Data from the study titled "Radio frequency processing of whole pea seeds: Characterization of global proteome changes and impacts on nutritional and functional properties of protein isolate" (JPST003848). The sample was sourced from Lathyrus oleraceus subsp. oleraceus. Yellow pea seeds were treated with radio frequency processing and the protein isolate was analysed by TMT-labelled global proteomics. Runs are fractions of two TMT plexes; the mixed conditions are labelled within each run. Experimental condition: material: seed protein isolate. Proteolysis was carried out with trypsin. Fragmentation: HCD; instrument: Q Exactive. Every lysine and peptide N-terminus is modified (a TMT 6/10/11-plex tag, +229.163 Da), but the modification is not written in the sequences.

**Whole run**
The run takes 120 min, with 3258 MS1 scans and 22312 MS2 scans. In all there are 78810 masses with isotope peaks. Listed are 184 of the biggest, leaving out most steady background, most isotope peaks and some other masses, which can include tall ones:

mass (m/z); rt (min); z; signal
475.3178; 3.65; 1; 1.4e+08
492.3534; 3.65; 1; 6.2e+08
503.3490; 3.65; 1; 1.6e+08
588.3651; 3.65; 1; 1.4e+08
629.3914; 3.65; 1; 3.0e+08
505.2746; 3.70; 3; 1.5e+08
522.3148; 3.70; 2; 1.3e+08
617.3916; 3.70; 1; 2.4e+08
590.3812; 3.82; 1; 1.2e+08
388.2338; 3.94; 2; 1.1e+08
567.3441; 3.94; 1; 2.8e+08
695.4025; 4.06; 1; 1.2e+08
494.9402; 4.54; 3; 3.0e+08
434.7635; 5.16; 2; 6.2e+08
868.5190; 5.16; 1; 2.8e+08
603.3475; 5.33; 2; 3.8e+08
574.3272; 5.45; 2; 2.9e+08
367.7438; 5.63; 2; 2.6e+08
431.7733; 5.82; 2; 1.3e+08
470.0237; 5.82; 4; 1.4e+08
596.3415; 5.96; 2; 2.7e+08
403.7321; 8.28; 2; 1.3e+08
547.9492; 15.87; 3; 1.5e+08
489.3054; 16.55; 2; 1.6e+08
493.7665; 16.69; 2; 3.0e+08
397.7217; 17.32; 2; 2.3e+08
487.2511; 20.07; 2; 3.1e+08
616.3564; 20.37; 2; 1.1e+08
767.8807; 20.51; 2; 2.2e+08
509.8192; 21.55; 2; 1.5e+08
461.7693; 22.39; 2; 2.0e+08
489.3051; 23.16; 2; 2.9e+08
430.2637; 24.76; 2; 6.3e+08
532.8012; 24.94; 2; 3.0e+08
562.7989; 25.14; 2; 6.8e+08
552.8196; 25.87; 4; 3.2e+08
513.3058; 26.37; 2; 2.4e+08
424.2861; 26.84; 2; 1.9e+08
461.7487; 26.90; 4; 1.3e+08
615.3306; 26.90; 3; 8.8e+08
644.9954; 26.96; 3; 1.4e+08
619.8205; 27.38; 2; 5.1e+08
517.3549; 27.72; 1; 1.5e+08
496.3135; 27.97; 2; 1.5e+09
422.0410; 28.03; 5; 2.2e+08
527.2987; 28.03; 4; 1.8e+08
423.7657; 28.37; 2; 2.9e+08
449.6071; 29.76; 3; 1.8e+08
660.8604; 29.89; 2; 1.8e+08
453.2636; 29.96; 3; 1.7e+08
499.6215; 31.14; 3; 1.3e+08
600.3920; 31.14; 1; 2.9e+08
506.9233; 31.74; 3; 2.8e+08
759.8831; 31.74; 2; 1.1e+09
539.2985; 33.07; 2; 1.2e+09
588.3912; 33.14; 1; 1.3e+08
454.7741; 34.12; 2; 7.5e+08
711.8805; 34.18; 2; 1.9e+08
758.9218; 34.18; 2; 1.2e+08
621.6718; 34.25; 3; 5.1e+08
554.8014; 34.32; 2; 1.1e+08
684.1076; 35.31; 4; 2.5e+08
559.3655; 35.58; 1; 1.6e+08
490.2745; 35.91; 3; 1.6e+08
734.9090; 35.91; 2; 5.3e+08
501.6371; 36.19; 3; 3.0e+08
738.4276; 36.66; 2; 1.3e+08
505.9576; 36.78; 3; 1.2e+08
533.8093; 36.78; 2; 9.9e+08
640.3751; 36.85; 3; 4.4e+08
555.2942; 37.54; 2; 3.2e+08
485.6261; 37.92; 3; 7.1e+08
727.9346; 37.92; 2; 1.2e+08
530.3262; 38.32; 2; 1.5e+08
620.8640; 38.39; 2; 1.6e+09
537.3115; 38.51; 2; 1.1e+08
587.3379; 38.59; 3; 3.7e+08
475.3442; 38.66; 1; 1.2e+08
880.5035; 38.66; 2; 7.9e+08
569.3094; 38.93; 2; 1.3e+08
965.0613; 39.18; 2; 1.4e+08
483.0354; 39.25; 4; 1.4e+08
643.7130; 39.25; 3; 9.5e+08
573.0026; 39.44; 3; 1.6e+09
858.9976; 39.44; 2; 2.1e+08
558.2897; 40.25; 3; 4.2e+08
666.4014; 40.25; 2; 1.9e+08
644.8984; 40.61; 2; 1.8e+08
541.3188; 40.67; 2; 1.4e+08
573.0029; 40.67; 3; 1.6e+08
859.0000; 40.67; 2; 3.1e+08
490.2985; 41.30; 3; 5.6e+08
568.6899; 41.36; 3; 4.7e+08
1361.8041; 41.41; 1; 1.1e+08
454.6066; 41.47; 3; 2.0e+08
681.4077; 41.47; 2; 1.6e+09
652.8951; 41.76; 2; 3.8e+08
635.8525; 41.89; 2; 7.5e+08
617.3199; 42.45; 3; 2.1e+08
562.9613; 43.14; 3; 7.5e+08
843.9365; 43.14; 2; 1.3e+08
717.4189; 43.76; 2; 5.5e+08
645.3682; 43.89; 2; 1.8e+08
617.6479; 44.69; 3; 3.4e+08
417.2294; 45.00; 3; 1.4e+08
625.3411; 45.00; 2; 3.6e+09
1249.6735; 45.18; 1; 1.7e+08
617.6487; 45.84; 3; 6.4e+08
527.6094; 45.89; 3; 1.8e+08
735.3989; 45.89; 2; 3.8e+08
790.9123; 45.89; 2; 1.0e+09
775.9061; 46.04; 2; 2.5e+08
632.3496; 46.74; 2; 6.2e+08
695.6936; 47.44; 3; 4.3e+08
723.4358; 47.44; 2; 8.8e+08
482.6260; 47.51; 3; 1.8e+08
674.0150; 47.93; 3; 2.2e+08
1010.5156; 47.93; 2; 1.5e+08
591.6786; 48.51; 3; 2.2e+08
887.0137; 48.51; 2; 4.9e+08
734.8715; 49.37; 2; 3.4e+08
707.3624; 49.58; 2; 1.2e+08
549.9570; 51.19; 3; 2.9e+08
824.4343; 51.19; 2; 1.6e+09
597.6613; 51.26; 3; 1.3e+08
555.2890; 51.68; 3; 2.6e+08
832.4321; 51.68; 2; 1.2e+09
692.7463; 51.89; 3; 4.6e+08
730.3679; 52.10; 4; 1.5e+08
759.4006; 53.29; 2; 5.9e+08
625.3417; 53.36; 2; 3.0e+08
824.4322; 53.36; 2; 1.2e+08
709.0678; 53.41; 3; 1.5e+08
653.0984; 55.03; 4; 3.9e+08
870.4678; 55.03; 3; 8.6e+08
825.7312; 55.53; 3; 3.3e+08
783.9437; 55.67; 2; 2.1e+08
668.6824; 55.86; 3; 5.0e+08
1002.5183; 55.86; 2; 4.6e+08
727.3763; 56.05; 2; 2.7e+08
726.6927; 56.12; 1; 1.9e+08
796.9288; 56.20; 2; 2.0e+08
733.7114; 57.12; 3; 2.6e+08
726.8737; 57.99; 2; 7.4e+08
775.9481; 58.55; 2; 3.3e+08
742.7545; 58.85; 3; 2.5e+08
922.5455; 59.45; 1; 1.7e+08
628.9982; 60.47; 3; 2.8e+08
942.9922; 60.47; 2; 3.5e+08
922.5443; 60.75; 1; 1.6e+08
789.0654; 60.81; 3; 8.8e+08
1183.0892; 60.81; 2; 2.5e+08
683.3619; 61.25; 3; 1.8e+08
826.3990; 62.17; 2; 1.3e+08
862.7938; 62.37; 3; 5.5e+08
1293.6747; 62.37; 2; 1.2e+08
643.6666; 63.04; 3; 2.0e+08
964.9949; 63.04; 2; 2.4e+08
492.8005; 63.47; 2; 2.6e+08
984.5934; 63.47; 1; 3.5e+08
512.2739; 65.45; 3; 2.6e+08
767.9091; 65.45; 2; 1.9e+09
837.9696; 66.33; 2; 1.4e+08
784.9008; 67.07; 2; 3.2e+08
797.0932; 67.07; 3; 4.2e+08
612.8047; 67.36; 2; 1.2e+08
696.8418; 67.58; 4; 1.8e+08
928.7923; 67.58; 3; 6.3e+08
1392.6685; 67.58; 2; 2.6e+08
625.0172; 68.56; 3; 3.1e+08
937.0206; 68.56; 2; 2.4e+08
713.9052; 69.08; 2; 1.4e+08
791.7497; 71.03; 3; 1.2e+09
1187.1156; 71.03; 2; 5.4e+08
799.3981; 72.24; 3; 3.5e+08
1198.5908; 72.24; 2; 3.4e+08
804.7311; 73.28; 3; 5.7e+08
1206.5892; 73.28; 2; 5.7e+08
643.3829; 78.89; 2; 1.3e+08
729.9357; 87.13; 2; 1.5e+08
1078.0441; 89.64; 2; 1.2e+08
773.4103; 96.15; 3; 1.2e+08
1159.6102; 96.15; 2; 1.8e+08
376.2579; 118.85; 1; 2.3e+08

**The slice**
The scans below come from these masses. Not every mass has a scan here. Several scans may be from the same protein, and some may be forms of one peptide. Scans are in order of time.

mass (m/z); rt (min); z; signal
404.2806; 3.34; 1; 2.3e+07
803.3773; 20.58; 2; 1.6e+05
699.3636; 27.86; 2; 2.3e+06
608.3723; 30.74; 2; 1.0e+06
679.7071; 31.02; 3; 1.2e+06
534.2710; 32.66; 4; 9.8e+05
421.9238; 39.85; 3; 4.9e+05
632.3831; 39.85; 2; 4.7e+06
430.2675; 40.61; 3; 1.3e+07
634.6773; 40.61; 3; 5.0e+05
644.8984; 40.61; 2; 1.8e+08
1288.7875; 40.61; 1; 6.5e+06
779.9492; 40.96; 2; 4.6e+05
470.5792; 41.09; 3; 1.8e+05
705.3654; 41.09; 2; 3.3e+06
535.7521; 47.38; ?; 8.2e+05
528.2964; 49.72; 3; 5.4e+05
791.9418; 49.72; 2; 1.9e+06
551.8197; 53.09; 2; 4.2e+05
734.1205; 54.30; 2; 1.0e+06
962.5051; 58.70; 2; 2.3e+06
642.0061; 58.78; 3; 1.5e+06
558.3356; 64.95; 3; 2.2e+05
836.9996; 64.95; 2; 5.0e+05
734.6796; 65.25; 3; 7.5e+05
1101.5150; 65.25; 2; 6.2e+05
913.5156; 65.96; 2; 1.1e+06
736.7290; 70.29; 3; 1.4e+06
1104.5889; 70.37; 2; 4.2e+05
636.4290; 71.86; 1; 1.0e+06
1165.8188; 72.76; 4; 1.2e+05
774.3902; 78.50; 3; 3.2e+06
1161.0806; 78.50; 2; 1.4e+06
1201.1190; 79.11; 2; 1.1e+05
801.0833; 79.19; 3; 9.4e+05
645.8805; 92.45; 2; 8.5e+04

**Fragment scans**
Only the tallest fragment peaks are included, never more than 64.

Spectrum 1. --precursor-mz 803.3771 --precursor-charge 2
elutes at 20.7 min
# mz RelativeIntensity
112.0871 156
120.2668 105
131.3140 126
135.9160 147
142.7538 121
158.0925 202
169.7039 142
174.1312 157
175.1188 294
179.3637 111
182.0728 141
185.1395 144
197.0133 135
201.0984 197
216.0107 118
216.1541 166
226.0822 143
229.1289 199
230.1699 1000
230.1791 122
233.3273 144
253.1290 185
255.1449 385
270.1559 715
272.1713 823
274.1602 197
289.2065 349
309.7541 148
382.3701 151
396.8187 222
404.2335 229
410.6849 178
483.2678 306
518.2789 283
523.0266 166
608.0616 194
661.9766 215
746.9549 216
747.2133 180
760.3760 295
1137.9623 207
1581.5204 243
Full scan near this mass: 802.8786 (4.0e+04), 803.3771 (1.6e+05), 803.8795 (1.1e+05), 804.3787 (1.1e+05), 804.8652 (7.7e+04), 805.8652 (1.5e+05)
Leading candidate: no peptide assigned

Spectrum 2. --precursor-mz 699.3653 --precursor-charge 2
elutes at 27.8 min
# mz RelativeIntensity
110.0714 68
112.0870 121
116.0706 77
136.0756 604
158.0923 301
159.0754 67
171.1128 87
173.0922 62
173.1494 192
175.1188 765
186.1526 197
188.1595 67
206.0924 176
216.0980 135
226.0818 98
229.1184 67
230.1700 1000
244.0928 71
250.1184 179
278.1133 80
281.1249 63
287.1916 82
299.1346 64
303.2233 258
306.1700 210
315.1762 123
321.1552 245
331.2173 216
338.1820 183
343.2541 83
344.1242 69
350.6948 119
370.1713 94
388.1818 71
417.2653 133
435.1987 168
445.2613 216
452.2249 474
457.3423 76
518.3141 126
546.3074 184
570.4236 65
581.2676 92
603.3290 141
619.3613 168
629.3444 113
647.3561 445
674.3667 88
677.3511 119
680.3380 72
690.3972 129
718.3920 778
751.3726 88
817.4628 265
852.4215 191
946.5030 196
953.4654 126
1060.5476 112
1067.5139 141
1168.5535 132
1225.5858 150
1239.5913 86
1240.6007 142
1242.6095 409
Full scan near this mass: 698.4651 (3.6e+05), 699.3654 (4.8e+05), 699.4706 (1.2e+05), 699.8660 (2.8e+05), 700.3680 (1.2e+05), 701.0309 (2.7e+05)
Leading candidate: TNTTAVENYR [99%]
Annotation: 112.0870 [immonium R-NH3] | 136.0756 [immonium Y] | 158.0923 [y1-NH3+] | 171.1128 [internal-AV] | 173.0922 [internal-TA] | 175.1188 [y1+] | 216.0980 [internal-NT] | 226.0818 [internal-EN-H2O] | 229.1184 [internal-VE] | 230.1700 [whole tag] | 244.0928 [internal-EN] | 250.1184 [internal-NY-CO] | 278.1133 [internal-NY] | 303.2233 [a1+] | 321.1552 [y2-NH3+] | 331.2173 [b1+] | 338.1820 [y2+] | 388.1818 [internal-NTTA] | 417.2653 [a2+] | 435.1987 [y3-NH3+] | 445.2613 [b2+] | 452.2249 [y3+] | 518.3141 [a3+] | 546.3074 [b3+] | 581.2676 [y4+] | 619.3613 [a4+] | 629.3444 [b4-H2O+] | 647.3561 [b4+] | 680.3380 [y5+] | 690.3972 [a5+] | 718.3920 [b5+] | 751.3726 [y6+] | 817.4628 [b6+] | 852.4215 [y7+] | 946.5030 [b7+] | 953.4654 [y8+] | 1060.5476 [b8+] | 1067.5139 [y9+]

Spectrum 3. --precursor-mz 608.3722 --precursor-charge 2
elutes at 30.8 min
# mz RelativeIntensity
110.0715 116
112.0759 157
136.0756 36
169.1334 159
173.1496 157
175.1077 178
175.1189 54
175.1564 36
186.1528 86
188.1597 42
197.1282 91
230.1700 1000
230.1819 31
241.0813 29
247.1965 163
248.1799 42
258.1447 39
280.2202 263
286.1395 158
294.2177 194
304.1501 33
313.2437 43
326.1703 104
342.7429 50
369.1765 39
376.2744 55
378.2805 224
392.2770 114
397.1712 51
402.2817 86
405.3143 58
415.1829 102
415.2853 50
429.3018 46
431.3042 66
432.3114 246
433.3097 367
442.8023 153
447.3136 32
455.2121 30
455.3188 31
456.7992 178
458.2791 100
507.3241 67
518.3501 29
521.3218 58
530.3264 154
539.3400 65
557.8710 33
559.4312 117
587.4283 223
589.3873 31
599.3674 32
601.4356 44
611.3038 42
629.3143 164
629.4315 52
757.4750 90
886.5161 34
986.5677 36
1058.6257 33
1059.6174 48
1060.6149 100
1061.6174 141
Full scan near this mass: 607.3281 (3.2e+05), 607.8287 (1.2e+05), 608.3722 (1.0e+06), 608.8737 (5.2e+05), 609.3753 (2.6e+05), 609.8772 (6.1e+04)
Leading candidate: unassigned

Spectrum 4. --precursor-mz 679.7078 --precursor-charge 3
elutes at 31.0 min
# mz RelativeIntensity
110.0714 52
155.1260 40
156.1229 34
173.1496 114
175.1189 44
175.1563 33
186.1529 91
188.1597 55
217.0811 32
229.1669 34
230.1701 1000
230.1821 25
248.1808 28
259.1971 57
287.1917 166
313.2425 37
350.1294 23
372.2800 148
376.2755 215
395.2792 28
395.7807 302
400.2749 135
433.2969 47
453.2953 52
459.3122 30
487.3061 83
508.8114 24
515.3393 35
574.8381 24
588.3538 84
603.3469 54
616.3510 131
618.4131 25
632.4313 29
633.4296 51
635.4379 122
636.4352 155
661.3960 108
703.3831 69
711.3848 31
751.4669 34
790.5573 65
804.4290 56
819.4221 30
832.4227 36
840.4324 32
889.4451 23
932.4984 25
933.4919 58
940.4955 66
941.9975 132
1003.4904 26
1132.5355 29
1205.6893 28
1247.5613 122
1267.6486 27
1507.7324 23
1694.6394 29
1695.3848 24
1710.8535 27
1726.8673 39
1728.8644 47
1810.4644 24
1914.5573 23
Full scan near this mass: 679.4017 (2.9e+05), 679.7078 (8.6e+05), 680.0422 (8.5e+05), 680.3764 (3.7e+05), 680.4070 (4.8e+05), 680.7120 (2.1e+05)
Leading candidate: GLSESEGNEDGKK [98%]
Annotation: 230.1701 [whole tag] | 259.1971 [a1+] | 287.1917 [b1+] | 372.2800 [a2+] | 376.2755 [y1+] | 395.7807 [y3++] | 400.2749 [b2+] | 453.2953 [y4++] | 459.3122 [a3+] | 487.3061 [b3+] | 508.8114 [y5-H2O++] | 574.8381 [y6++] | 588.3538 [a4+] | 603.3469 [y7++] | 616.3510 [b4+] | 703.3831 [b5+] | 711.3848 [y9++] | 790.5573 [y3+] | 804.4290 [a6+] | 819.4221 [y11++] | 832.4227 [b6+] | 889.4451 [b7+] | 1003.4904 [b8+] | 1132.5355 [b9+] | 1205.6893 [y7+] | 1247.5613 [b10+]

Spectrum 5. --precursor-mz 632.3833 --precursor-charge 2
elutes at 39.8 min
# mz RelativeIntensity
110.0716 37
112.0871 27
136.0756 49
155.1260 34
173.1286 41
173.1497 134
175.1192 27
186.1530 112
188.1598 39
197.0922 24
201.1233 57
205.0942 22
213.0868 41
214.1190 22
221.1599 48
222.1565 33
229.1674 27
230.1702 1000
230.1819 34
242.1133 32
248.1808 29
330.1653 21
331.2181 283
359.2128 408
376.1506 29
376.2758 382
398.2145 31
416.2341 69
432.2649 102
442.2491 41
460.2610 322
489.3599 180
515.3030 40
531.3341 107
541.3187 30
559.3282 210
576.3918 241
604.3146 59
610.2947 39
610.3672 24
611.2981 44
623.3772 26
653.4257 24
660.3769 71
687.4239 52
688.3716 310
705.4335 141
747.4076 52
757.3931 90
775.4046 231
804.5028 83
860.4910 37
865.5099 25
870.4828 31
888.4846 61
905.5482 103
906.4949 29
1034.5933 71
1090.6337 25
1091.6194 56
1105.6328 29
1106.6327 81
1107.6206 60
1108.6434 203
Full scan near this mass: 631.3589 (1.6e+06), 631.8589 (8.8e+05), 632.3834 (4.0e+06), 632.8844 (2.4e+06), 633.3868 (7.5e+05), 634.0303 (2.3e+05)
Leading candidate: ETVESLK [98%]
Annotation: 173.1286 [internal-TV-CO] | 201.1233 [internal-TV] | 230.1702 [whole tag] | 330.1653 [internal-TVE] | 331.2181 [a1+] | 359.2128 [b1+] | 376.2758 [y1+] | 432.2649 [a2+] | 442.2491 [b2-H2O+] | 460.2610 [b2+] | 489.3599 [y2+] | 531.3341 [a3+] | 541.3187 [b3-H2O+] | 559.3282 [b3+] | 576.3918 [y3+] | 623.3772 [parent-H2O++] | 660.3769 [a4+] | 687.4239 [y4-H2O+] | 688.3716 [b4+] | 705.4335 [y4+] | 747.4076 [a5+] | 757.3931 [b5-H2O+] | 775.4046 [b5+] | 804.5028 [y5+] | 860.4910 [a6+] | 870.4828 [b6-H2O+] | 888.4846 [b6+] | 905.5482 [y6+]

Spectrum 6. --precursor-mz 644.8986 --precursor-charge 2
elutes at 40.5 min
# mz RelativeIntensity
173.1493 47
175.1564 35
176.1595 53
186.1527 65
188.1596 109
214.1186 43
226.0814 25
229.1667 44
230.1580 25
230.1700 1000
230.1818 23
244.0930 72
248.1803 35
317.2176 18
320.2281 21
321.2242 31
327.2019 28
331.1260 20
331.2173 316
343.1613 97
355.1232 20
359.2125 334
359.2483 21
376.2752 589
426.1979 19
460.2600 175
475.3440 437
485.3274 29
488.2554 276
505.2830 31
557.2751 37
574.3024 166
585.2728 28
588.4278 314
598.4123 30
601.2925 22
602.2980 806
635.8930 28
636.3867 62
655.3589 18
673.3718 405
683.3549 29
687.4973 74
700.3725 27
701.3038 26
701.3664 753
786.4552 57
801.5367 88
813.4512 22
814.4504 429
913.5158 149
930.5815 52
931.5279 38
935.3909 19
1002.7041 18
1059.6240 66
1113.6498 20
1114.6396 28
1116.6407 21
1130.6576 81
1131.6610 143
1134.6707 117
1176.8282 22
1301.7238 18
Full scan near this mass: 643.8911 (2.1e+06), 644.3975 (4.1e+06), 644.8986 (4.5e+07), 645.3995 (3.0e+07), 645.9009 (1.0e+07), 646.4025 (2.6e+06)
Leading candidate: EDQVLVK [98%]
Annotation: 230.1700 [whole tag] | 244.0930 [internal-DQ] | 331.2173 [a1+] | 343.1613 [internal-DQV] | 359.2125 [b1+] | 359.2483 [y1-NH3+] | 376.2752 [y1+] | 475.3440 [y2+] | 574.3024 [a3+] | 585.2728 [b3-NH3+] | 588.4278 [y3+] | 602.2980 [b3+] | 635.8930 [parent-H2O++] | 636.3867 [parent-NH3++] | 673.3718 [a4+] | 683.3549 [b4-H2O+] | 687.4973 [y4+] | 701.3664 [b4+] | 786.4552 [a5+] | 814.4504 [b5+] | 913.5158 [b6+] | 930.5815 [y6+]

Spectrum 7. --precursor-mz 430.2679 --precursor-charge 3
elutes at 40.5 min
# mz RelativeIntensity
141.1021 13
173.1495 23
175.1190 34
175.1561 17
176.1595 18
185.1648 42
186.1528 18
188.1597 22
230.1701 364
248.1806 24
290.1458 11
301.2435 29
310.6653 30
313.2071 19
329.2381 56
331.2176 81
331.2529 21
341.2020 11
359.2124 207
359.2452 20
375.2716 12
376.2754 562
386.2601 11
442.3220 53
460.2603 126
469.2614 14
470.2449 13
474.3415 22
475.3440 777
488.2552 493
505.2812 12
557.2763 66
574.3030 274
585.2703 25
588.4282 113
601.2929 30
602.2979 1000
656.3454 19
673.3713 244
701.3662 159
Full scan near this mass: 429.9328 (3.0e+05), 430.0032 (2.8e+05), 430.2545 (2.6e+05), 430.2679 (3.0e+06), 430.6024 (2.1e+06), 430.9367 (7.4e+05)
Same neutral mass as scan 6, at another charge and at about the same time. Shared peaks include scan 6's b1+, b3+, b4+, y1+, y2+ and y3+.
Leading candidate: EDQVLVK [95%]
Annotation: 230.1701 [whole tag] | 331.2176 [a1+] | 359.2124 [b1+] | 359.2452 [y1-NH3+] | 376.2754 [y1+] | 475.3440 [y2+] | 574.3030 [a3+] | 585.2703 [b3-NH3+] | 588.4282 [y3+] | 602.2979 [b3+] | 673.3713 [a4+] | 701.3662 [b4+]

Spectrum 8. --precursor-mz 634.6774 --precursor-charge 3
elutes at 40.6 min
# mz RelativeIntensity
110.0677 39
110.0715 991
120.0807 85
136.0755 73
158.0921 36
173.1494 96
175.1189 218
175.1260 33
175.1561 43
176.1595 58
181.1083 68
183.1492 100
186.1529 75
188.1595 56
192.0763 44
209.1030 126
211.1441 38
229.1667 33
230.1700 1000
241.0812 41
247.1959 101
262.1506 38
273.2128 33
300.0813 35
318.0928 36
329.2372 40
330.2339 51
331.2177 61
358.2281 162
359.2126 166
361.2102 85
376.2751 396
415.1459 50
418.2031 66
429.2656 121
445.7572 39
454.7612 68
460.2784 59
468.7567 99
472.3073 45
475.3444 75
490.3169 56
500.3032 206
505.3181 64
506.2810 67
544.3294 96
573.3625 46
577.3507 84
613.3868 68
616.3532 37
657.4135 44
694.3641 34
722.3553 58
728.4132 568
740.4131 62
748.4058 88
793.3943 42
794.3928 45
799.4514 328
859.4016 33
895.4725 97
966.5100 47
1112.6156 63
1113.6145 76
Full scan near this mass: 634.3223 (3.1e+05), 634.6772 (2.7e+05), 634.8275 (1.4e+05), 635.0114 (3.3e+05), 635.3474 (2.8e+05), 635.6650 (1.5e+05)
Leading candidate: QAAIDAHAFNEEK [99%]
Annotation: 110.0715 [immonium H] | 120.0807 [immonium F] | 181.1083 [internal-AH-CO] | 209.1030 [internal-AH] | 230.1700 [whole tag] | 330.2339 [a1+] | 358.2281 [b1+] | 376.2751 [y1+] | 429.2656 [b2+] | 468.7567 [b7++] | 472.3073 [a3+] | 500.3032 [b3+] | 505.3181 [y2+] | 613.3868 [b4+] | 616.3532 [y3-H2O+] | 728.4132 [b5+] | 748.4058 [y4+] | 799.4514 [b6+] | 895.4725 [y5+] | 966.5100 [y6+]

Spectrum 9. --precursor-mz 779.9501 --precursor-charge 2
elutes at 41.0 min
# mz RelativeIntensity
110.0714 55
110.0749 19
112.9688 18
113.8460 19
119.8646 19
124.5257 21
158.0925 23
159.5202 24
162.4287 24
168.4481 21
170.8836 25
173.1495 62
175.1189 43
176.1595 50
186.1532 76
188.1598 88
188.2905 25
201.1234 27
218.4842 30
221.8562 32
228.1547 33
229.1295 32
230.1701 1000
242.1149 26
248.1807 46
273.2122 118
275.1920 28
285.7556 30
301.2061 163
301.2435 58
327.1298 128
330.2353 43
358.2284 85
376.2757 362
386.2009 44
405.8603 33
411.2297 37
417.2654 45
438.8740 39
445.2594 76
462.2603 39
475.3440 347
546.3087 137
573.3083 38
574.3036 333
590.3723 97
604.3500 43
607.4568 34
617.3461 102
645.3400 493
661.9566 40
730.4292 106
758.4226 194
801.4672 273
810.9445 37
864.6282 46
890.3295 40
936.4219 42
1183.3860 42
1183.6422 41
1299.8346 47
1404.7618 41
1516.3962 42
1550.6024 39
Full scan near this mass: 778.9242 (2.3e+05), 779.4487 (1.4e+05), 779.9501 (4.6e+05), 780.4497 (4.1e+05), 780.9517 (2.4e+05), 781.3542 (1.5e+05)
Leading candidate: AGSEALPNDVK [99%]
Annotation: 230.1701 [whole tag] | 273.2122 [a1+] | 301.2061 [b1+] | 327.1298 [internal-PND] | 330.2353 [a2+] | 358.2284 [b2+] | 376.2757 [y1+] | 417.2654 [a3+] | 445.2594 [b3+] | 475.3440 [y2+] | 546.3087 [a4+] | 574.3036 [b4+] | 590.3723 [y3+] | 617.3461 [a5+] | 645.3400 [b5+] | 730.4292 [a6+] | 758.4226 [b6+] | 801.4672 [y5+] | 1183.6422 [y9-H2O+]

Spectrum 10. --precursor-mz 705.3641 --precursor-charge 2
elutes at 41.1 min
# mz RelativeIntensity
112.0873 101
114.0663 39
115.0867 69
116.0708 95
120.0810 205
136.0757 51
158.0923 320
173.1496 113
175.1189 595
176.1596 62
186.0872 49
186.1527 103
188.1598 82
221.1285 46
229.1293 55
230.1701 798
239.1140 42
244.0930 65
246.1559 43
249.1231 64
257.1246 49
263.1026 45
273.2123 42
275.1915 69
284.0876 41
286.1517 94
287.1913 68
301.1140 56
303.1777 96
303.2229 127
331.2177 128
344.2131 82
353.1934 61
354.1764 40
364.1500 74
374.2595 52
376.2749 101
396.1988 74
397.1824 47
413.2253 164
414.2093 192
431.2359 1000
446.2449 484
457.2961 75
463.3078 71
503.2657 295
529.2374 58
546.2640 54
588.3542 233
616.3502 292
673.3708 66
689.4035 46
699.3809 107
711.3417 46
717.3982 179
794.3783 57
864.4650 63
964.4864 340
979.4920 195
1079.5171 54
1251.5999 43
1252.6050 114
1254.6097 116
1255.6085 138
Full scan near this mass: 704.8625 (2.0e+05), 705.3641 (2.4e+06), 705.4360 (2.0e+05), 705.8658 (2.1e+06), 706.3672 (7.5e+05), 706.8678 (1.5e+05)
Leading candidate: TDGITFDQGAR [99%]
Annotation: 112.0873 [immonium R-NH3] | 120.0810 [immonium F] | 158.0923 [y1-NH3+] | 175.1189 [y1+] | 186.0872 [internal-QG] | 221.1285 [internal-TF-CO] | 229.1293 [y2-NH3+] | 230.1701 [whole tag] | 244.0930 [internal-DQ] | 246.1559 [y2+] | 249.1231 [internal-TF] | 257.1246 [internal-QGA] | 263.1026 [internal-FD] | 286.1517 [y3-NH3+] | 301.1140 [internal-DQG] | 303.1777 [y3+] | 303.2229 [a1+] | 331.2177 [b1+] | 364.1500 [internal-TFD] | 413.2253 [y4-H2O+] | 414.2093 [y4-NH3+] | 431.2359 [y4+] | 446.2449 [b2+] | 503.2657 [b3+] | 529.2374 [y5-NH3+] | 546.2640 [y5+] | 588.3542 [a4+] | 616.3502 [b4+] | 689.4035 [a5+] | 699.3809 [b5-H2O+] | 717.3982 [b5+] | 794.3783 [y7+] | 864.4650 [b6+] | 964.4864 [y9+] | 979.4920 [b7+] | 1079.5171 [y10+]

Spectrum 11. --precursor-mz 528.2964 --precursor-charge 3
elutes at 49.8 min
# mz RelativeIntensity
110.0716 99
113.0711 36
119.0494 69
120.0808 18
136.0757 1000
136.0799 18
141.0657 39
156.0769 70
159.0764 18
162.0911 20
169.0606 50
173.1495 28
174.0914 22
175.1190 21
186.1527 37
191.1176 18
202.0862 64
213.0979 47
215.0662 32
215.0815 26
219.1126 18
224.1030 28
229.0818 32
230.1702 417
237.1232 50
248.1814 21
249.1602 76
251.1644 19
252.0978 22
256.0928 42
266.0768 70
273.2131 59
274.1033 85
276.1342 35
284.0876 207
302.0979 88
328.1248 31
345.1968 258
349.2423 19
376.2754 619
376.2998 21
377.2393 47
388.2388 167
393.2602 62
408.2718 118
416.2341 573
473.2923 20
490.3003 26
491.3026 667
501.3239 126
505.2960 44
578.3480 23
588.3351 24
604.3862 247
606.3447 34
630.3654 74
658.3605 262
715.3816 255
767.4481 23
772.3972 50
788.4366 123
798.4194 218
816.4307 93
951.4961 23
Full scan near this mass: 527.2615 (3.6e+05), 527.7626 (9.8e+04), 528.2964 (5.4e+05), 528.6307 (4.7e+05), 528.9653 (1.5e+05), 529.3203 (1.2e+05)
Leading candidate: DAIEGTYIDK [99%]
Annotation: 136.0757 [immonium Y] | 141.0657 [internal-GT-H2O] | 159.0764 [internal-GT] | 230.1702 [whole tag] | 345.1968 [b1+] | 376.2754 [y1+] | 388.2388 [a2+] | 416.2341 [b2+] | 473.2923 [y2-H2O+] | 491.3026 [y2+] | 501.3239 [a3+] | 604.3862 [y3+] | 630.3654 [a4+] | 658.3605 [b4+] | 715.3816 [b5+] | 767.4481 [y4+] | 788.4366 [a6+] | 798.4194 [b6-H2O+] | 816.4307 [b6+]

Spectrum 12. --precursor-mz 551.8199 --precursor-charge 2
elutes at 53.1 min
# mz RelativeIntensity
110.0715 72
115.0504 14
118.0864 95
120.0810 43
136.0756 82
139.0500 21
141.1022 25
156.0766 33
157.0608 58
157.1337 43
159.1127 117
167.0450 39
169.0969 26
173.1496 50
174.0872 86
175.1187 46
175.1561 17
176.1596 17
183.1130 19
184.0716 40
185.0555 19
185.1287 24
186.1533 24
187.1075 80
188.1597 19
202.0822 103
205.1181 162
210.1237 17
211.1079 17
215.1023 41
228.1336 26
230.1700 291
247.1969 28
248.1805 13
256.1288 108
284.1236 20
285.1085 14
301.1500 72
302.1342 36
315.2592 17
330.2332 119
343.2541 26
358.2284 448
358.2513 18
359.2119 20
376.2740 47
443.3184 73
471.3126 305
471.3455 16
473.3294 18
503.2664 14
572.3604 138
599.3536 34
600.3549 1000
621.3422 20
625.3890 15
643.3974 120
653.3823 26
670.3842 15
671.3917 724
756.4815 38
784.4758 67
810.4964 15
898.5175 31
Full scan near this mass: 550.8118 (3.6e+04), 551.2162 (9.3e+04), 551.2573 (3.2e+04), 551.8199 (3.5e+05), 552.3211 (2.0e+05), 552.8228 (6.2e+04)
Leading candidate: QLEAINSV [99%]
Annotation: 118.0864 [y1+] | 157.1337 [internal-AI-CO] | 174.0872 [internal-NS-CO] | 184.0716 [internal-NS-H2O] | 185.1287 [internal-AI] | 187.1075 [y2-H2O+] | 202.0822 [internal-NS] | 205.1181 [y2+] | 228.1336 [internal-IN] | 230.1700 [whole tag] | 301.1500 [y3-H2O+] | 302.1342 [y3-NH3+] | 330.2332 [a1+] | 358.2284 [b1+] | 443.3184 [a2+] | 471.3126 [b2+] | 572.3604 [a3+] | 600.3549 [b3+] | 643.3974 [a4+] | 653.3823 [b4-H2O+] | 671.3917 [b4+] | 756.4815 [a5+] | 784.4758 [b5+] | 898.5175 [b6+]

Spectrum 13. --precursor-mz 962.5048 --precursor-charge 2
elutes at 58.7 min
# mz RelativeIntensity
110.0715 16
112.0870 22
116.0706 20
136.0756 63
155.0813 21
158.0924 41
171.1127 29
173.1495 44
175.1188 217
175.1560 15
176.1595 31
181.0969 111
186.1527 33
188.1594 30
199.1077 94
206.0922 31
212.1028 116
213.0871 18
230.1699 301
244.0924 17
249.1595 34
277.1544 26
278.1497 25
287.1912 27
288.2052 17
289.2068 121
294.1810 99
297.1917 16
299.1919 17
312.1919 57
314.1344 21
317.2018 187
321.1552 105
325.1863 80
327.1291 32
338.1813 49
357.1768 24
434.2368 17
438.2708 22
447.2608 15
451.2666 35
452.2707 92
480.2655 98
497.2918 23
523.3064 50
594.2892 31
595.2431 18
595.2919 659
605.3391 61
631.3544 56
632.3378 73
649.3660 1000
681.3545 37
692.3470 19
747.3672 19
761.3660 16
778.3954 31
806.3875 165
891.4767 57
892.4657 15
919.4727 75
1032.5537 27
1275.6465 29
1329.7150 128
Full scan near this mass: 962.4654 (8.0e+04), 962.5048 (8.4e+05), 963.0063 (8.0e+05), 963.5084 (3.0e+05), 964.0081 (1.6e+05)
Leading candidate: SYDPNIIQDPTIYR [99%]
Annotation: 112.0870 [immonium R-NH3] | 136.0756 [immonium Y] | 158.0924 [y1-NH3+] | 171.1127 [internal-PT-CO] | 175.1188 [y1+] | 181.0969 [internal-PT-H2O] | 199.1077 [internal-PT] | 212.1028 [internal-PN] | 213.0871 [internal-DP] | 230.1699 [whole tag] | 244.0924 [internal-QD] | 249.1595 [internal-IY-CO] | 277.1544 [internal-IY] | 289.2068 [a1+] | 294.1810 [internal-PTI-H2O] | 312.1919 [internal-PTI] | 314.1344 [internal-DPT] | 317.2018 [b1+] | 321.1552 [y2-NH3+] | 325.1863 [internal-PNI] | 327.1291 [internal-DPN] | 338.1813 [y2+] | 357.1768 [internal-IQD] | 434.2368 [y3-NH3+] | 438.2708 [internal-PNII] | 451.2666 [y3+] | 452.2707 [a2+] | 480.2655 [b2+] | 595.2919 [b3+] | 631.3544 [y5-H2O+] | 632.3378 [y5-NH3+] | 649.3660 [y5+] | 681.3545 [internal-PNIIQD] | 692.3470 [b4+] | 747.3672 [y6-NH3+] | 778.3954 [a5+] | 806.3875 [b5+] | 891.4767 [a6+] | 919.4727 [b6+] | 1032.5537 [b7+] | 1275.6465 [b9+] | 1329.7150 [y11+]

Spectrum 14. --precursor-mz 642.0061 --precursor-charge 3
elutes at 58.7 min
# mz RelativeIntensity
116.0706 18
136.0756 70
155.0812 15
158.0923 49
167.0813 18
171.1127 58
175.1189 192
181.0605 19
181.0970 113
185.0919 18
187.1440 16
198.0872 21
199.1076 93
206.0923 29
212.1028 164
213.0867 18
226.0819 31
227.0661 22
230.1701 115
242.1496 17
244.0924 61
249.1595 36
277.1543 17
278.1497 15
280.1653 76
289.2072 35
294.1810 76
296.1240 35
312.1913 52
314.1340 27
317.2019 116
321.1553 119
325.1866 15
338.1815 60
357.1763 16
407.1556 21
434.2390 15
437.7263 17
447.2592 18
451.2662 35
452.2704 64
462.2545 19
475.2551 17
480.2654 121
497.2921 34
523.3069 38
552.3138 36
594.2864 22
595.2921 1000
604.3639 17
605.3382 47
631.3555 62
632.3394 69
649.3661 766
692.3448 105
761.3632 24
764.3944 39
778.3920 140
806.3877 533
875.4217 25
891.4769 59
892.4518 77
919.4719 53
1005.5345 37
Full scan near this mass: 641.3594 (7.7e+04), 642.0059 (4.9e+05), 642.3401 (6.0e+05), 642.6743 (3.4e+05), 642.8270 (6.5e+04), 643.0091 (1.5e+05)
The same neutral mass as scan 13, at another charge and at about the same time. Recurring here: that scan's b3+, b4+, b5+, b6+, y1+, y2+, y3+ and y5+.
Leading candidate: SYDPNIIQDPTIYR [99%]
Annotation: 136.0756 [immonium Y] | 158.0923 [y1-NH3+] | 171.1127 [internal-PT-CO] | 175.1189 [y1+] | 181.0970 [internal-PT-H2O] | 185.0919 [internal-DP-CO] | 199.1076 [internal-PT] | 212.1028 [internal-PN] | 213.0867 [internal-DP] | 230.1701 [whole tag] | 242.1496 [internal-IQ] | 244.0924 [internal-QD] | 249.1595 [internal-IY-CO] | 277.1543 [internal-IY] | 289.2072 [a1+] | 294.1810 [internal-PTI-H2O] | 296.1240 [internal-DPT-H2O] | 312.1913 [internal-PTI] | 314.1340 [internal-DPT] | 317.2019 [b1+] | 321.1553 [y2-NH3+] | 325.1866 [y5++] | 338.1815 [y2+] | 357.1763 [internal-IQD] | 434.2390 [y3-NH3+] | 437.7263 [y7-H2O++] | 451.2662 [y3+] | 452.2704 [a2+] | 462.2545 [b2-H2O+] | 475.2551 [internal-PTIY] | 480.2654 [b2+] | 552.3138 [y4+] | 595.2921 [b3+] | 631.3555 [y5-H2O+] | 632.3394 [y5-NH3+] | 649.3661 [y5+] | 692.3448 [b4+] | 764.3944 [y6+] | 778.3920 [a5+] | 806.3877 [b5+] | 875.4217 [y7-NH3+] | 891.4769 [a6+] | 892.4518 [y7+] | 919.4719 [b6+] | 1005.5345 [y8+]

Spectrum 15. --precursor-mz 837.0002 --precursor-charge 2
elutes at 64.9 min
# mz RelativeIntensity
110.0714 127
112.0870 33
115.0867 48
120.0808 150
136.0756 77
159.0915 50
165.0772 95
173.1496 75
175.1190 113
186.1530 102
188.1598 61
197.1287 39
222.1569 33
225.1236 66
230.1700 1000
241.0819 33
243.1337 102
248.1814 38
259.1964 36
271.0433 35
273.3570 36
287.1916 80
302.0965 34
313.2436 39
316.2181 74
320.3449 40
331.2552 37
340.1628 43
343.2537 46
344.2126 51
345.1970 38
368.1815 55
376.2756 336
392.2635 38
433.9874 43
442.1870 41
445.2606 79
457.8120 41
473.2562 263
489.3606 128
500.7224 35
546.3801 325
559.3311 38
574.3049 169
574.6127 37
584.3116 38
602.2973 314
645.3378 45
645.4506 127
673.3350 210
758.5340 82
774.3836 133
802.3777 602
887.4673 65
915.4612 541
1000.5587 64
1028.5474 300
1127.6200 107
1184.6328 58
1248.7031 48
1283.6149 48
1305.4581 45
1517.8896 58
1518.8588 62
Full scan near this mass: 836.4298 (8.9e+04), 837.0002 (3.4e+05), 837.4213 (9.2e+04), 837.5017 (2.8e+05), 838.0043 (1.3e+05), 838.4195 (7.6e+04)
Leading candidate: GGEEAELLVGLK [99%]
Annotation: 225.1236 [internal-EL-H2O] | 230.1700 [whole tag] | 243.1337 [internal-EL] | 259.1964 [a1+] | 287.1916 [b1+] | 316.2181 [a2+] | 344.2126 [b2+] | 376.2756 [y1+] | 445.2606 [a3+] | 473.2562 [b3+] | 489.3606 [y2+] | 546.3801 [y3+] | 574.3049 [a4+] | 602.2973 [b4+] | 645.3378 [a5+] | 645.4506 [y4+] | 673.3350 [b5+] | 758.5340 [y5+] | 774.3836 [a6+] | 802.3777 [b6+] | 887.4673 [a7+] | 915.4612 [b7+] | 1028.5474 [b8+] | 1127.6200 [b9+] | 1184.6328 [b10+]

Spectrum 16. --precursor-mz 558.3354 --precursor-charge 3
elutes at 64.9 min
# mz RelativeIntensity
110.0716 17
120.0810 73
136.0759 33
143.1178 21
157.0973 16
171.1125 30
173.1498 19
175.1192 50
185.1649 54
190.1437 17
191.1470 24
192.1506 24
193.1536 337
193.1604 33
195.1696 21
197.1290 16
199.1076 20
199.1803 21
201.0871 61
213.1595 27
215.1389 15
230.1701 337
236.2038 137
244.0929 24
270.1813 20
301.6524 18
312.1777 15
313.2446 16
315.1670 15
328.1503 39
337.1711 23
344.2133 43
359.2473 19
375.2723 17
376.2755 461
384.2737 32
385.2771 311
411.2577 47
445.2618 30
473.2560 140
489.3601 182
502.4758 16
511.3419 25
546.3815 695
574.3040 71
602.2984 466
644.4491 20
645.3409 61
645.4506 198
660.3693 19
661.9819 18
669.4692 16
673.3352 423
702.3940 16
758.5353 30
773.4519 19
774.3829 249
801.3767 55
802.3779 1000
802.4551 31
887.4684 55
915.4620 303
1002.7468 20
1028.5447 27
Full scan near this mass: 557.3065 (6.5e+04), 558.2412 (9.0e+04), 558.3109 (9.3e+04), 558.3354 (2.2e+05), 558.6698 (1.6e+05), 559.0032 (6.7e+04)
Same neutral mass as scan 15, at another charge and at about the same time. Recurring here: that scan's b6+, b7+, b8+, y1+, y2+, y3+, y4+ and y5+.
Leading candidate: GGEEAELLVGLK [99%]
Annotation: 143.1178 [internal-GL-CO] | 157.0973 [internal-VG] | 171.1125 [internal-GL] | 185.1649 [internal-LV-CO] | 201.0871 [internal-EA] | 213.1595 [internal-LV] | 230.1701 [whole tag] | 270.1813 [internal-LVG] | 344.2133 [b2+] | 359.2473 [y1-NH3+] | 376.2755 [y1+] | 445.2618 [a3+] | 473.2560 [b3+] | 489.3601 [y2+] | 546.3815 [y3+] | 574.3040 [a4+] | 602.2984 [b4+] | 645.3409 [a5+] | 645.4506 [y4+] | 673.3352 [b5+] | 758.5353 [y5+] | 774.3829 [a6+] | 802.3779 [b6+] | 887.4684 [a7+] | 915.4620 [b7+] | 1028.5447 [b8+]

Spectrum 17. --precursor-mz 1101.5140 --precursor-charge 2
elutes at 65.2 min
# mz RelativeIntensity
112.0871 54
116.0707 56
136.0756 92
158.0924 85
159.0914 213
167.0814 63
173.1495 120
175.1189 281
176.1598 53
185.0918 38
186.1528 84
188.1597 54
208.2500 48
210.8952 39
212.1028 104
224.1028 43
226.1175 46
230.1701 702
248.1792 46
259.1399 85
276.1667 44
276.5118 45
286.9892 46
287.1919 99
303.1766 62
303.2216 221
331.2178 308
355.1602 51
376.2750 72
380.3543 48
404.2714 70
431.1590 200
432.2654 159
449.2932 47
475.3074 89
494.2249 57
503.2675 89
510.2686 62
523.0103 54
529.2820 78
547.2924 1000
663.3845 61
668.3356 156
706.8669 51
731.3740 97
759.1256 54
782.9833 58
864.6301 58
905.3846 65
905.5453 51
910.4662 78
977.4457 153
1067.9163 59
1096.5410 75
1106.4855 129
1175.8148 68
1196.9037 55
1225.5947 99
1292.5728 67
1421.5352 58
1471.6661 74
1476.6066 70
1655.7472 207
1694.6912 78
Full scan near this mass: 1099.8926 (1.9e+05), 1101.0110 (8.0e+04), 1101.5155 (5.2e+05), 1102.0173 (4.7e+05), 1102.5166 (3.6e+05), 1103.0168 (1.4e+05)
Leading candidate: TTDPSMDEWLEGTAYTR [99%]
Annotation: 112.0871 [immonium R-NH3] | 136.0756 [immonium Y] | 158.0924 [y1-NH3+] | 159.0914 [immonium W] | 167.0814 [internal-PS-H2O] | 175.1189 [y1+] | 185.0918 [internal-PS] | 230.1701 [whole tag] | 259.1399 [y2-NH3+] | 276.1667 [y2+] | 303.2216 [a1+] | 331.2178 [b1+] | 404.2714 [a2+] | 431.1590 [internal-DEW] | 432.2654 [b2+] | 510.2686 [y4+] | 529.2820 [b3-H2O+] | 547.2924 [b3+] | 668.3356 [y6+] | 731.3740 [b5+] | 910.4662 [y8+] | 977.4457 [b7+] | 1096.5410 [y9+] | 1106.4855 [b8+] | 1225.5947 [y10+] | 1292.5728 [b9+] | 1471.6661 [y12+] | 1655.7472 [y14+]

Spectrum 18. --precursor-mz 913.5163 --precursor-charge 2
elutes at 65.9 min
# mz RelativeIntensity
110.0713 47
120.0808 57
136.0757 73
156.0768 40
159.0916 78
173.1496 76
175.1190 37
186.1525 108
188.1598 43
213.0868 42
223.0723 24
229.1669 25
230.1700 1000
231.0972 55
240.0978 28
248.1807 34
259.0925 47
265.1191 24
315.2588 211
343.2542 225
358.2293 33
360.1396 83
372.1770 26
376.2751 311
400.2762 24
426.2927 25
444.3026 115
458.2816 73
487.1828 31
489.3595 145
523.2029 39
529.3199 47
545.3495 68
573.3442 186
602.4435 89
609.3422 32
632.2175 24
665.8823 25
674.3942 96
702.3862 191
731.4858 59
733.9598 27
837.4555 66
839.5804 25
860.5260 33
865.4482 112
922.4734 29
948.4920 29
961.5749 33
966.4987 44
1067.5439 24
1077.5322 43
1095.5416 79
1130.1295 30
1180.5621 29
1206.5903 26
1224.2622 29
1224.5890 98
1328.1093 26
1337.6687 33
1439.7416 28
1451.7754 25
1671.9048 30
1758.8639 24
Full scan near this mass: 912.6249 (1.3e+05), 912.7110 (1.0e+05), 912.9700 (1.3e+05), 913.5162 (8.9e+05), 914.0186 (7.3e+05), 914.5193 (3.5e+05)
Leading candidate: LTEEYTEELLK [99%]
Annotation: 136.0757 [immonium Y] | 213.0868 [internal-TE-H2O] | 230.1700 [whole tag] | 231.0972 [internal-TE] | 259.0925 [internal-EE] | 265.1191 [internal-YT] | 315.2588 [a1+] | 343.2542 [b1+] | 360.1396 [internal-TEE] | 372.1770 [internal-EEL] | 376.2751 [y1+] | 426.2927 [b2-H2O+] | 444.3026 [b2+] | 489.3595 [y2+] | 523.2029 [internal-TEEY] | 545.3495 [a3+] | 573.3442 [b3+] | 602.4435 [y3+] | 674.3942 [a4+] | 702.3862 [b4+] | 731.4858 [y4+] | 837.4555 [a5+] | 860.5260 [y5+] | 865.4482 [b5+] | 948.4920 [b6-H2O+] | 961.5749 [y6+] | 966.4987 [b6+] | 1067.5439 [a7+] | 1077.5322 [b7-H2O+] | 1095.5416 [b7+] | 1224.5890 [b8+] | 1337.6687 [b9+]

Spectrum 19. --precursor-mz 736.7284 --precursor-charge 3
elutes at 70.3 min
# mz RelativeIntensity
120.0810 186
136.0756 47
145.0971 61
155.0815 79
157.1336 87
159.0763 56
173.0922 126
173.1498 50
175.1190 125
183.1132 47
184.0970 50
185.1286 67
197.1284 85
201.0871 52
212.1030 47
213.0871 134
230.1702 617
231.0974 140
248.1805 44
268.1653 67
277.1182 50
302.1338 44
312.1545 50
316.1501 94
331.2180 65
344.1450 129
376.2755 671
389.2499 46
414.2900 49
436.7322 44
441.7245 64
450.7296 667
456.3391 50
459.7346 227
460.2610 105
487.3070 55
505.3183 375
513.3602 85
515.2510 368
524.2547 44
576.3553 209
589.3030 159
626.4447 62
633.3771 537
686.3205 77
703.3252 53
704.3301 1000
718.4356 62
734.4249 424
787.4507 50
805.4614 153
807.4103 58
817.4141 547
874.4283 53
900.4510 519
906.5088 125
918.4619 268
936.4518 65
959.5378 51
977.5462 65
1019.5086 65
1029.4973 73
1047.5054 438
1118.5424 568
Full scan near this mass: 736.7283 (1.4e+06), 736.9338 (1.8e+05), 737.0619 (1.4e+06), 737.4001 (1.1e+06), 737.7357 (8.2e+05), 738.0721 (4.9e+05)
Leading candidate: TEEDLTEAIATATGAEK [99%]
Annotation: 145.0971 [internal-AT-CO] | 155.0815 [internal-AT-H2O] | 157.1336 [internal-AI-CO] | 159.0763 [internal-TG] | 173.0922 [internal-AT] | 185.1286 [internal-AI] | 201.0871 [internal-EA] | 213.0871 [internal-TE-H2O] | 230.1702 [whole tag] | 231.0974 [internal-TE] | 302.1338 [internal-TEA] | 331.2180 [b1+] | 376.2755 [y1+] | 460.2610 [b2+] | 487.3070 [y2-H2O+] | 505.3183 [y2+] | 576.3553 [y3+] | 589.3030 [b3+] | 633.3771 [y4+] | 686.3205 [b4-H2O+] | 704.3301 [b4+] | 734.4249 [y5+] | 787.4507 [y6-H2O+] | 805.4614 [y6+] | 817.4141 [b5+] | 900.4510 [b6-H2O+] | 906.5088 [y7+] | 918.4619 [b6+] | 959.5378 [y8-H2O+] | 977.5462 [y8+] | 1019.5086 [a7+] | 1029.4973 [b7-H2O+] | 1047.5054 [b7+] | 1118.5424 [b8+]

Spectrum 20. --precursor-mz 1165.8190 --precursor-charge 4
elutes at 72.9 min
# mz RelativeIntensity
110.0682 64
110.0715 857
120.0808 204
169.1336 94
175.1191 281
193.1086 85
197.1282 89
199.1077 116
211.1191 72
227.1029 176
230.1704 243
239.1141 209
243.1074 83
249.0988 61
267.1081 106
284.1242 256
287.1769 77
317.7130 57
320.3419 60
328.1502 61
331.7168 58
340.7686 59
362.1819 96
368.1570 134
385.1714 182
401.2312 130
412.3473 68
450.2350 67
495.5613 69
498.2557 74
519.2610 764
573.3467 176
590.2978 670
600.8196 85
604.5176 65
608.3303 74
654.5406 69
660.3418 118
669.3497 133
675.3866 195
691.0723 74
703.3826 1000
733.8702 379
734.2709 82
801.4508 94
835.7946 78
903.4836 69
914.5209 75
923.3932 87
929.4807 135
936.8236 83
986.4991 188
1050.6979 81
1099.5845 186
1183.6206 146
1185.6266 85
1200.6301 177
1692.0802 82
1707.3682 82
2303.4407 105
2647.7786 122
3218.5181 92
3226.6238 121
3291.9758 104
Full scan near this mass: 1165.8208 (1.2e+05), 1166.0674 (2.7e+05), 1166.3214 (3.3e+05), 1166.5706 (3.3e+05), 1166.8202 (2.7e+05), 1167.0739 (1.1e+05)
Leading candidate: SSDALPEGLTHELPTADEFQNPVTPEAPINDNDDLDELRR [90%]
Annotation: 110.0715 [immonium H] | 120.0808 [immonium F] | 169.1336 [internal-PV-CO] | 175.1191 [y1+] | 197.1282 [internal-PV] | 199.1077 [internal-PT] | 211.1191 [internal-TH-CO] | 227.1029 [internal-PE] | 230.1704 [whole tag] | 239.1141 [internal-TH] | 243.1074 [internal-QN] | 249.0988 [internal-HE-H2O] | 267.1081 [internal-HE] | 284.1242 [internal-PEG] | 287.1769 [y4++] | 328.1502 [internal-TPE] | 368.1570 [internal-THE] | 385.1714 [internal-PTAD] | 401.2312 [y6++] | 450.2350 [y7-NH3++] | 498.2557 [internal-PEGLT] | 519.2610 [b3+] | 573.3467 [y4+] | 590.2978 [b4+] | 660.3418 [b11-H2O++] | 669.3497 [b11++] | 675.3866 [a5+] | 703.3826 [b5+] | 733.8702 [b12++] | 801.4508 [y6+] | 929.4807 [b7+] | 986.4991 [b8+] | 1099.5845 [b9+] | 1200.6301 [b10+]

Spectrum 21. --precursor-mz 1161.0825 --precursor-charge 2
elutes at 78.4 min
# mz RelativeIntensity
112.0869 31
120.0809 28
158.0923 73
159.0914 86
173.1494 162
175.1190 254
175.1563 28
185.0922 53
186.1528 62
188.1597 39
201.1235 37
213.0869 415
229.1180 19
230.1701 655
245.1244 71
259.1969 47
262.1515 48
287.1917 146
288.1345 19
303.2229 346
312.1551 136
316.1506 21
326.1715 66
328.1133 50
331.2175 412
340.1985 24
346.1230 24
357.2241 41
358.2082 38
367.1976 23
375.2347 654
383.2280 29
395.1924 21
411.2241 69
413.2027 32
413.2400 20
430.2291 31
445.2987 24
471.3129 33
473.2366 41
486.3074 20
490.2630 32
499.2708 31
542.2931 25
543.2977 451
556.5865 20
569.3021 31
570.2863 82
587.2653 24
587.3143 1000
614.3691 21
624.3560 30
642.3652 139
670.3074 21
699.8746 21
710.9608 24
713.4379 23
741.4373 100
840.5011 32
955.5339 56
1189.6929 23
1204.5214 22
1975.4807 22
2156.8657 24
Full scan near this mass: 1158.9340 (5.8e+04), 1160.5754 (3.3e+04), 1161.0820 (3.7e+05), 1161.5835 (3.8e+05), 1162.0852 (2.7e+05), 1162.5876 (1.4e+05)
Leading candidate: TPDVVVDETWFTDPDLSR [99%]
Annotation: 112.0869 [immonium R-NH3] | 120.0809 [immonium F] | 158.0923 [y1-NH3+] | 159.0914 [immonium W] | 175.1190 [y1+] | 185.0922 [internal-PD-CO] | 201.1235 [internal-LS] | 213.0869 [internal-PD] | 229.1180 [internal-DL] | 230.1701 [whole tag] | 245.1244 [y2-NH3+] | 262.1515 [y2+] | 288.1345 [internal-TW] | 303.2229 [a1+] | 312.1551 [internal-PDV] | 316.1506 [internal-DLS] | 326.1715 [internal-PDL] | 328.1133 [internal-DPD] | 331.2175 [b1+] | 346.1230 [internal-DET] | 357.2241 [y3-H2O+] | 358.2082 [y3-NH3+] | 375.2347 [y3+] | 411.2241 [internal-PDVV] | 413.2027 [internal-PDLS] | 413.2400 [internal-DVVV] | 473.2366 [y4-NH3+] | 490.2630 [y4+] | 543.2977 [b3+] | 569.3021 [y5-H2O+] | 570.2863 [y5-NH3+] | 587.3143 [y5+] | 614.3691 [a4+] | 624.3560 [b4-H2O+] | 642.3652 [b4+] | 713.4379 [a5+] | 741.4373 [b5+] | 840.5011 [b6+] | 955.5339 [b7+]

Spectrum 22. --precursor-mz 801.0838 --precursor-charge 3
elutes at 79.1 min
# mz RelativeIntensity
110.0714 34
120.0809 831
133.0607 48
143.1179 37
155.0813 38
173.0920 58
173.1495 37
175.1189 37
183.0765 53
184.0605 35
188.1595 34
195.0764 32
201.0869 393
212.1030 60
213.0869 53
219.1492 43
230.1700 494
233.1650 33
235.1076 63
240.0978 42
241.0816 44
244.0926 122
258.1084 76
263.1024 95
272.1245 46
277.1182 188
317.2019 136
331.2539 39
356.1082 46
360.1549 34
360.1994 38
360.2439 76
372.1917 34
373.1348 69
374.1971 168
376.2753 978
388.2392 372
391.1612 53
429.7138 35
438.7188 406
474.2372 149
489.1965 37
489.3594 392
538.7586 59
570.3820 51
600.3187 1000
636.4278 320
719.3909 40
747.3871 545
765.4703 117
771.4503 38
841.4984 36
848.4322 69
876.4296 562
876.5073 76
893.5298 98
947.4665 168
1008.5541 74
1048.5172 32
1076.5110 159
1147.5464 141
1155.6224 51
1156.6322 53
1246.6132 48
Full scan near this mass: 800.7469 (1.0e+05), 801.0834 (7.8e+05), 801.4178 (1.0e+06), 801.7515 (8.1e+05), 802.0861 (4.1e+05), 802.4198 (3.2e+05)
Leading candidate: SAPDFEAEAVFDQEFIK [99%]
Annotation: 120.0809 [immonium F] | 173.0920 [internal-EA-CO] | 183.0765 [internal-EA-H2O] | 201.0869 [internal-EA] | 213.0869 [internal-PD] | 230.1700 [whole tag] | 235.1076 [internal-DF-CO] | 240.0978 [internal-QE-H2O] | 244.0926 [internal-DQ] | 258.1084 [internal-QE] | 263.1024 [internal-DF] | 272.1245 [internal-AEA] | 277.1182 [internal-FE] | 317.2019 [b1+] | 360.1549 [internal-PDF] | 360.2439 [a2+] | 373.1348 [internal-DQE] | 376.2753 [y1+] | 388.2392 [b2+] | 391.1612 [internal-FDQ] | 489.1965 [internal-PDFE] | 489.3594 [y2+] | 600.3187 [b4+] | 636.4278 [y3+] | 719.3909 [a5+] | 747.3871 [b5+] | 765.4703 [y4+] | 848.4322 [a6+] | 876.4296 [b6+] | 876.5073 [y5-NH3+] | 893.5298 [y5+] | 947.4665 [b7+] | 1008.5541 [y6+] | 1048.5172 [a8+] | 1076.5110 [b8+] | 1147.5464 [b9+] | 1155.6224 [y7+] | 1156.6322 [y7+ isotope] | 1246.6132 [b10+]

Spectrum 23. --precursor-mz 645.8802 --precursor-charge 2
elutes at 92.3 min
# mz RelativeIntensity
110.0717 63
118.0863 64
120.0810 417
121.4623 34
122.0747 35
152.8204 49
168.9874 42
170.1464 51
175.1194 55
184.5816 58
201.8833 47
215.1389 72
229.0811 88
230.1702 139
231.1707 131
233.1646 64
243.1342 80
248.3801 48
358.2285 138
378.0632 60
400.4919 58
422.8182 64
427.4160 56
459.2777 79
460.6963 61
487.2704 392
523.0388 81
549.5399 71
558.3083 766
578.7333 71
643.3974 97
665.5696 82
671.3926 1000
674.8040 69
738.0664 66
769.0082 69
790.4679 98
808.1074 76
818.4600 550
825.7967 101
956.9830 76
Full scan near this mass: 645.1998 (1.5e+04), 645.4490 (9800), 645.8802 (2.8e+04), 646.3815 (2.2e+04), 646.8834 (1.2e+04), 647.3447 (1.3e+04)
Leading candidate: QEALFLELV [99%]
Annotation: 118.0863 [y1+] | 120.0810 [immonium F] | 215.1389 [internal-LE-CO] | 230.1702 [whole tag] | 231.1707 [y2+] | 243.1342 [internal-LE] | 358.2285 [b1+] | 459.2777 [a2+] | 487.2704 [b2+] | 558.3083 [b3+] | 643.3974 [a4+] | 671.3926 [b4+] | 790.4679 [a5+] | 818.4600 [b5+]

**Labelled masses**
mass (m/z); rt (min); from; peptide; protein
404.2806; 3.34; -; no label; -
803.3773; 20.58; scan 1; no label; -
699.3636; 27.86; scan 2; TNTTAVENYR; PDC1
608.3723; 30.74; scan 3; no label; -
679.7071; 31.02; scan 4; GLSESEGNEDGKK; CBM20 domain-containing protein (A0A9D4WIK2)
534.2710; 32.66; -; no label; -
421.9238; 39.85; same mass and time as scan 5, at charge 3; ETVESLK; NAD-dependent epimerase/dehydratase domain-containing protein (A0A9D5B967)
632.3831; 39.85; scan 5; ETVESLK; NAD-dependent epimerase/dehydratase domain-containing protein (A0A9D5B967)
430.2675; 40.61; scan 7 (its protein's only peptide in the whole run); EDQVLVK; Enoyl reductase (ER) domain-containing protein (A0A9D4XEI3) (rests on one peptide)
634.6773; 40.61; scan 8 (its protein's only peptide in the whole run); QAAIDAHAFNEEK; MICOS complex subunit MIC60 (A0A9D4VIQ2) (rests on one peptide)
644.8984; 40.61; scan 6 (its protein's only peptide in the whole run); EDQVLVK; Enoyl reductase (ER) domain-containing protein (A0A9D4XEI3) (rests on one peptide)
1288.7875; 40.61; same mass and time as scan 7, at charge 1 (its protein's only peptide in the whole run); EDQVLVK; Enoyl reductase (ER) domain-containing protein (A0A9D4XEI3) (rests on one peptide)
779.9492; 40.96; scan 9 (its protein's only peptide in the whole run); AGSEALPNDVK; Alpha/beta hydrolase fold-3 domain-containing protein (A0A9D4XCY1) (rests on one peptide)
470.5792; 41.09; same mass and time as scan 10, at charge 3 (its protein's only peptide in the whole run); TDGITFDQGAR; fructokinase (A0A9D4X4P7) (rests on one peptide)
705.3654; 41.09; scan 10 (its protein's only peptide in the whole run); TDGITFDQGAR; fructokinase (A0A9D4X4P7) (rests on one peptide)
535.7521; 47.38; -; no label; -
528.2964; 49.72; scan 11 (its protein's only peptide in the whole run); DAIEGTYIDK; a variant or close relative of Small ribosomal subunit protein uS17 (A0A9D4X9J8) (rests on one peptide)
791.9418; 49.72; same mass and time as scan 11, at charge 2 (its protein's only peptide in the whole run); DAIEGTYIDK; a variant or close relative of Small ribosomal subunit protein uS17 (A0A9D4X9J8) (rests on one peptide)
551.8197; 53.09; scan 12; QLEAINSV; Ubiquitin-like modifier-activating enzyme 5 (A0A9D5AE22)
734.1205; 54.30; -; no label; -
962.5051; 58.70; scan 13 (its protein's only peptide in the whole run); SYDPNIIQDPTIYR; CYN (rests on one peptide)
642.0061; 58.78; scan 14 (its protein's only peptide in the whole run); SYDPNIIQDPTIYR; CYN (rests on one peptide)
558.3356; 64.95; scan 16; GGEEAELLVGLK; Translocon-associated protein subunit alpha (A0A9D4WGH5)
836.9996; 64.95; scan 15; GGEEAELLVGLK; Translocon-associated protein subunit alpha (A0A9D4WGH5)
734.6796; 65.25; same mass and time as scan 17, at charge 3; TTDPSMDEWLEGTAYTR; Translocon-associated protein subunit alpha (A0A9D4WGH5)
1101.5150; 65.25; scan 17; TTDPSMDEWLEGTAYTR; Translocon-associated protein subunit alpha (A0A9D4WGH5)
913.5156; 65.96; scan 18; LTEEYTEELLK; CBM20 domain-containing protein (A0A9D4WIK2)
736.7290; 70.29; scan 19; TEEDLTEAIATATGAEK; PDC1
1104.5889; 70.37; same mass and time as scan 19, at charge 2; TEEDLTEAIATATGAEK; PDC1
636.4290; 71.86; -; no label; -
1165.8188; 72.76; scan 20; SSDALPEGLTHELPTADEFQNPVTPEAPINDNDDLDELRR; Ubiquitin-like modifier-activating enzyme 5 (A0A9D5AE22)
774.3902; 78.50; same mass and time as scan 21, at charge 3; TPDVVVDETWFTDPDLSR; NAD-dependent epimerase/dehydratase domain-containing protein (A0A9D5B967)
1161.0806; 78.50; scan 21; TPDVVVDETWFTDPDLSR; NAD-dependent epimerase/dehydratase domain-containing protein (A0A9D5B967)
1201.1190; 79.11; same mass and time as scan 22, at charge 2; SAPDFEAEAVFDQEFIK; thioredoxin-dependent peroxiredoxin (A0A9D4XUG1)
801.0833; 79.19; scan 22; SAPDFEAEAVFDQEFIK; thioredoxin-dependent peroxiredoxin (A0A9D4XUG1)
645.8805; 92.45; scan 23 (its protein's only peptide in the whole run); QEALFLELV; UBX domain-containing protein (A0A9D5AS47) (rests on one peptide)

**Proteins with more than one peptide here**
- Scans 2 and 19: 2 peptides of Pyruvate decarboxylase 1 (PDC1, P51850). These scans cover residues 368-377 and 540-556 of its 593 residues.
- Scans 4 and 18: 2 peptides of CBM20 domain-containing protein (KIW84_066600, A0A9D4WIK2). These scans cover residues 595-607 and 623-633 of its 1172 residues.
- Scans 5 and 21: 2 peptides of NAD-dependent epimerase/dehydratase domain-containing protein (KIW84_010005, A0A9D5B967). These scans cover residues 141-158 and 312-318 of its 325 residues.
- Scans 12 and 20: 2 peptides of Ubiquitin-like modifier-activating enzyme 5 (KIW84_051696, A0A9D5AE22). These scans cover residues 381-428 of its 428 residues.
- Scans 15, 16 and 17: 2 peptides of Translocon-associated protein subunit alpha (KIW84_050079, A0A9D4WGH5). These scans cover residues 82-93 and 232-248 of its 257 residues.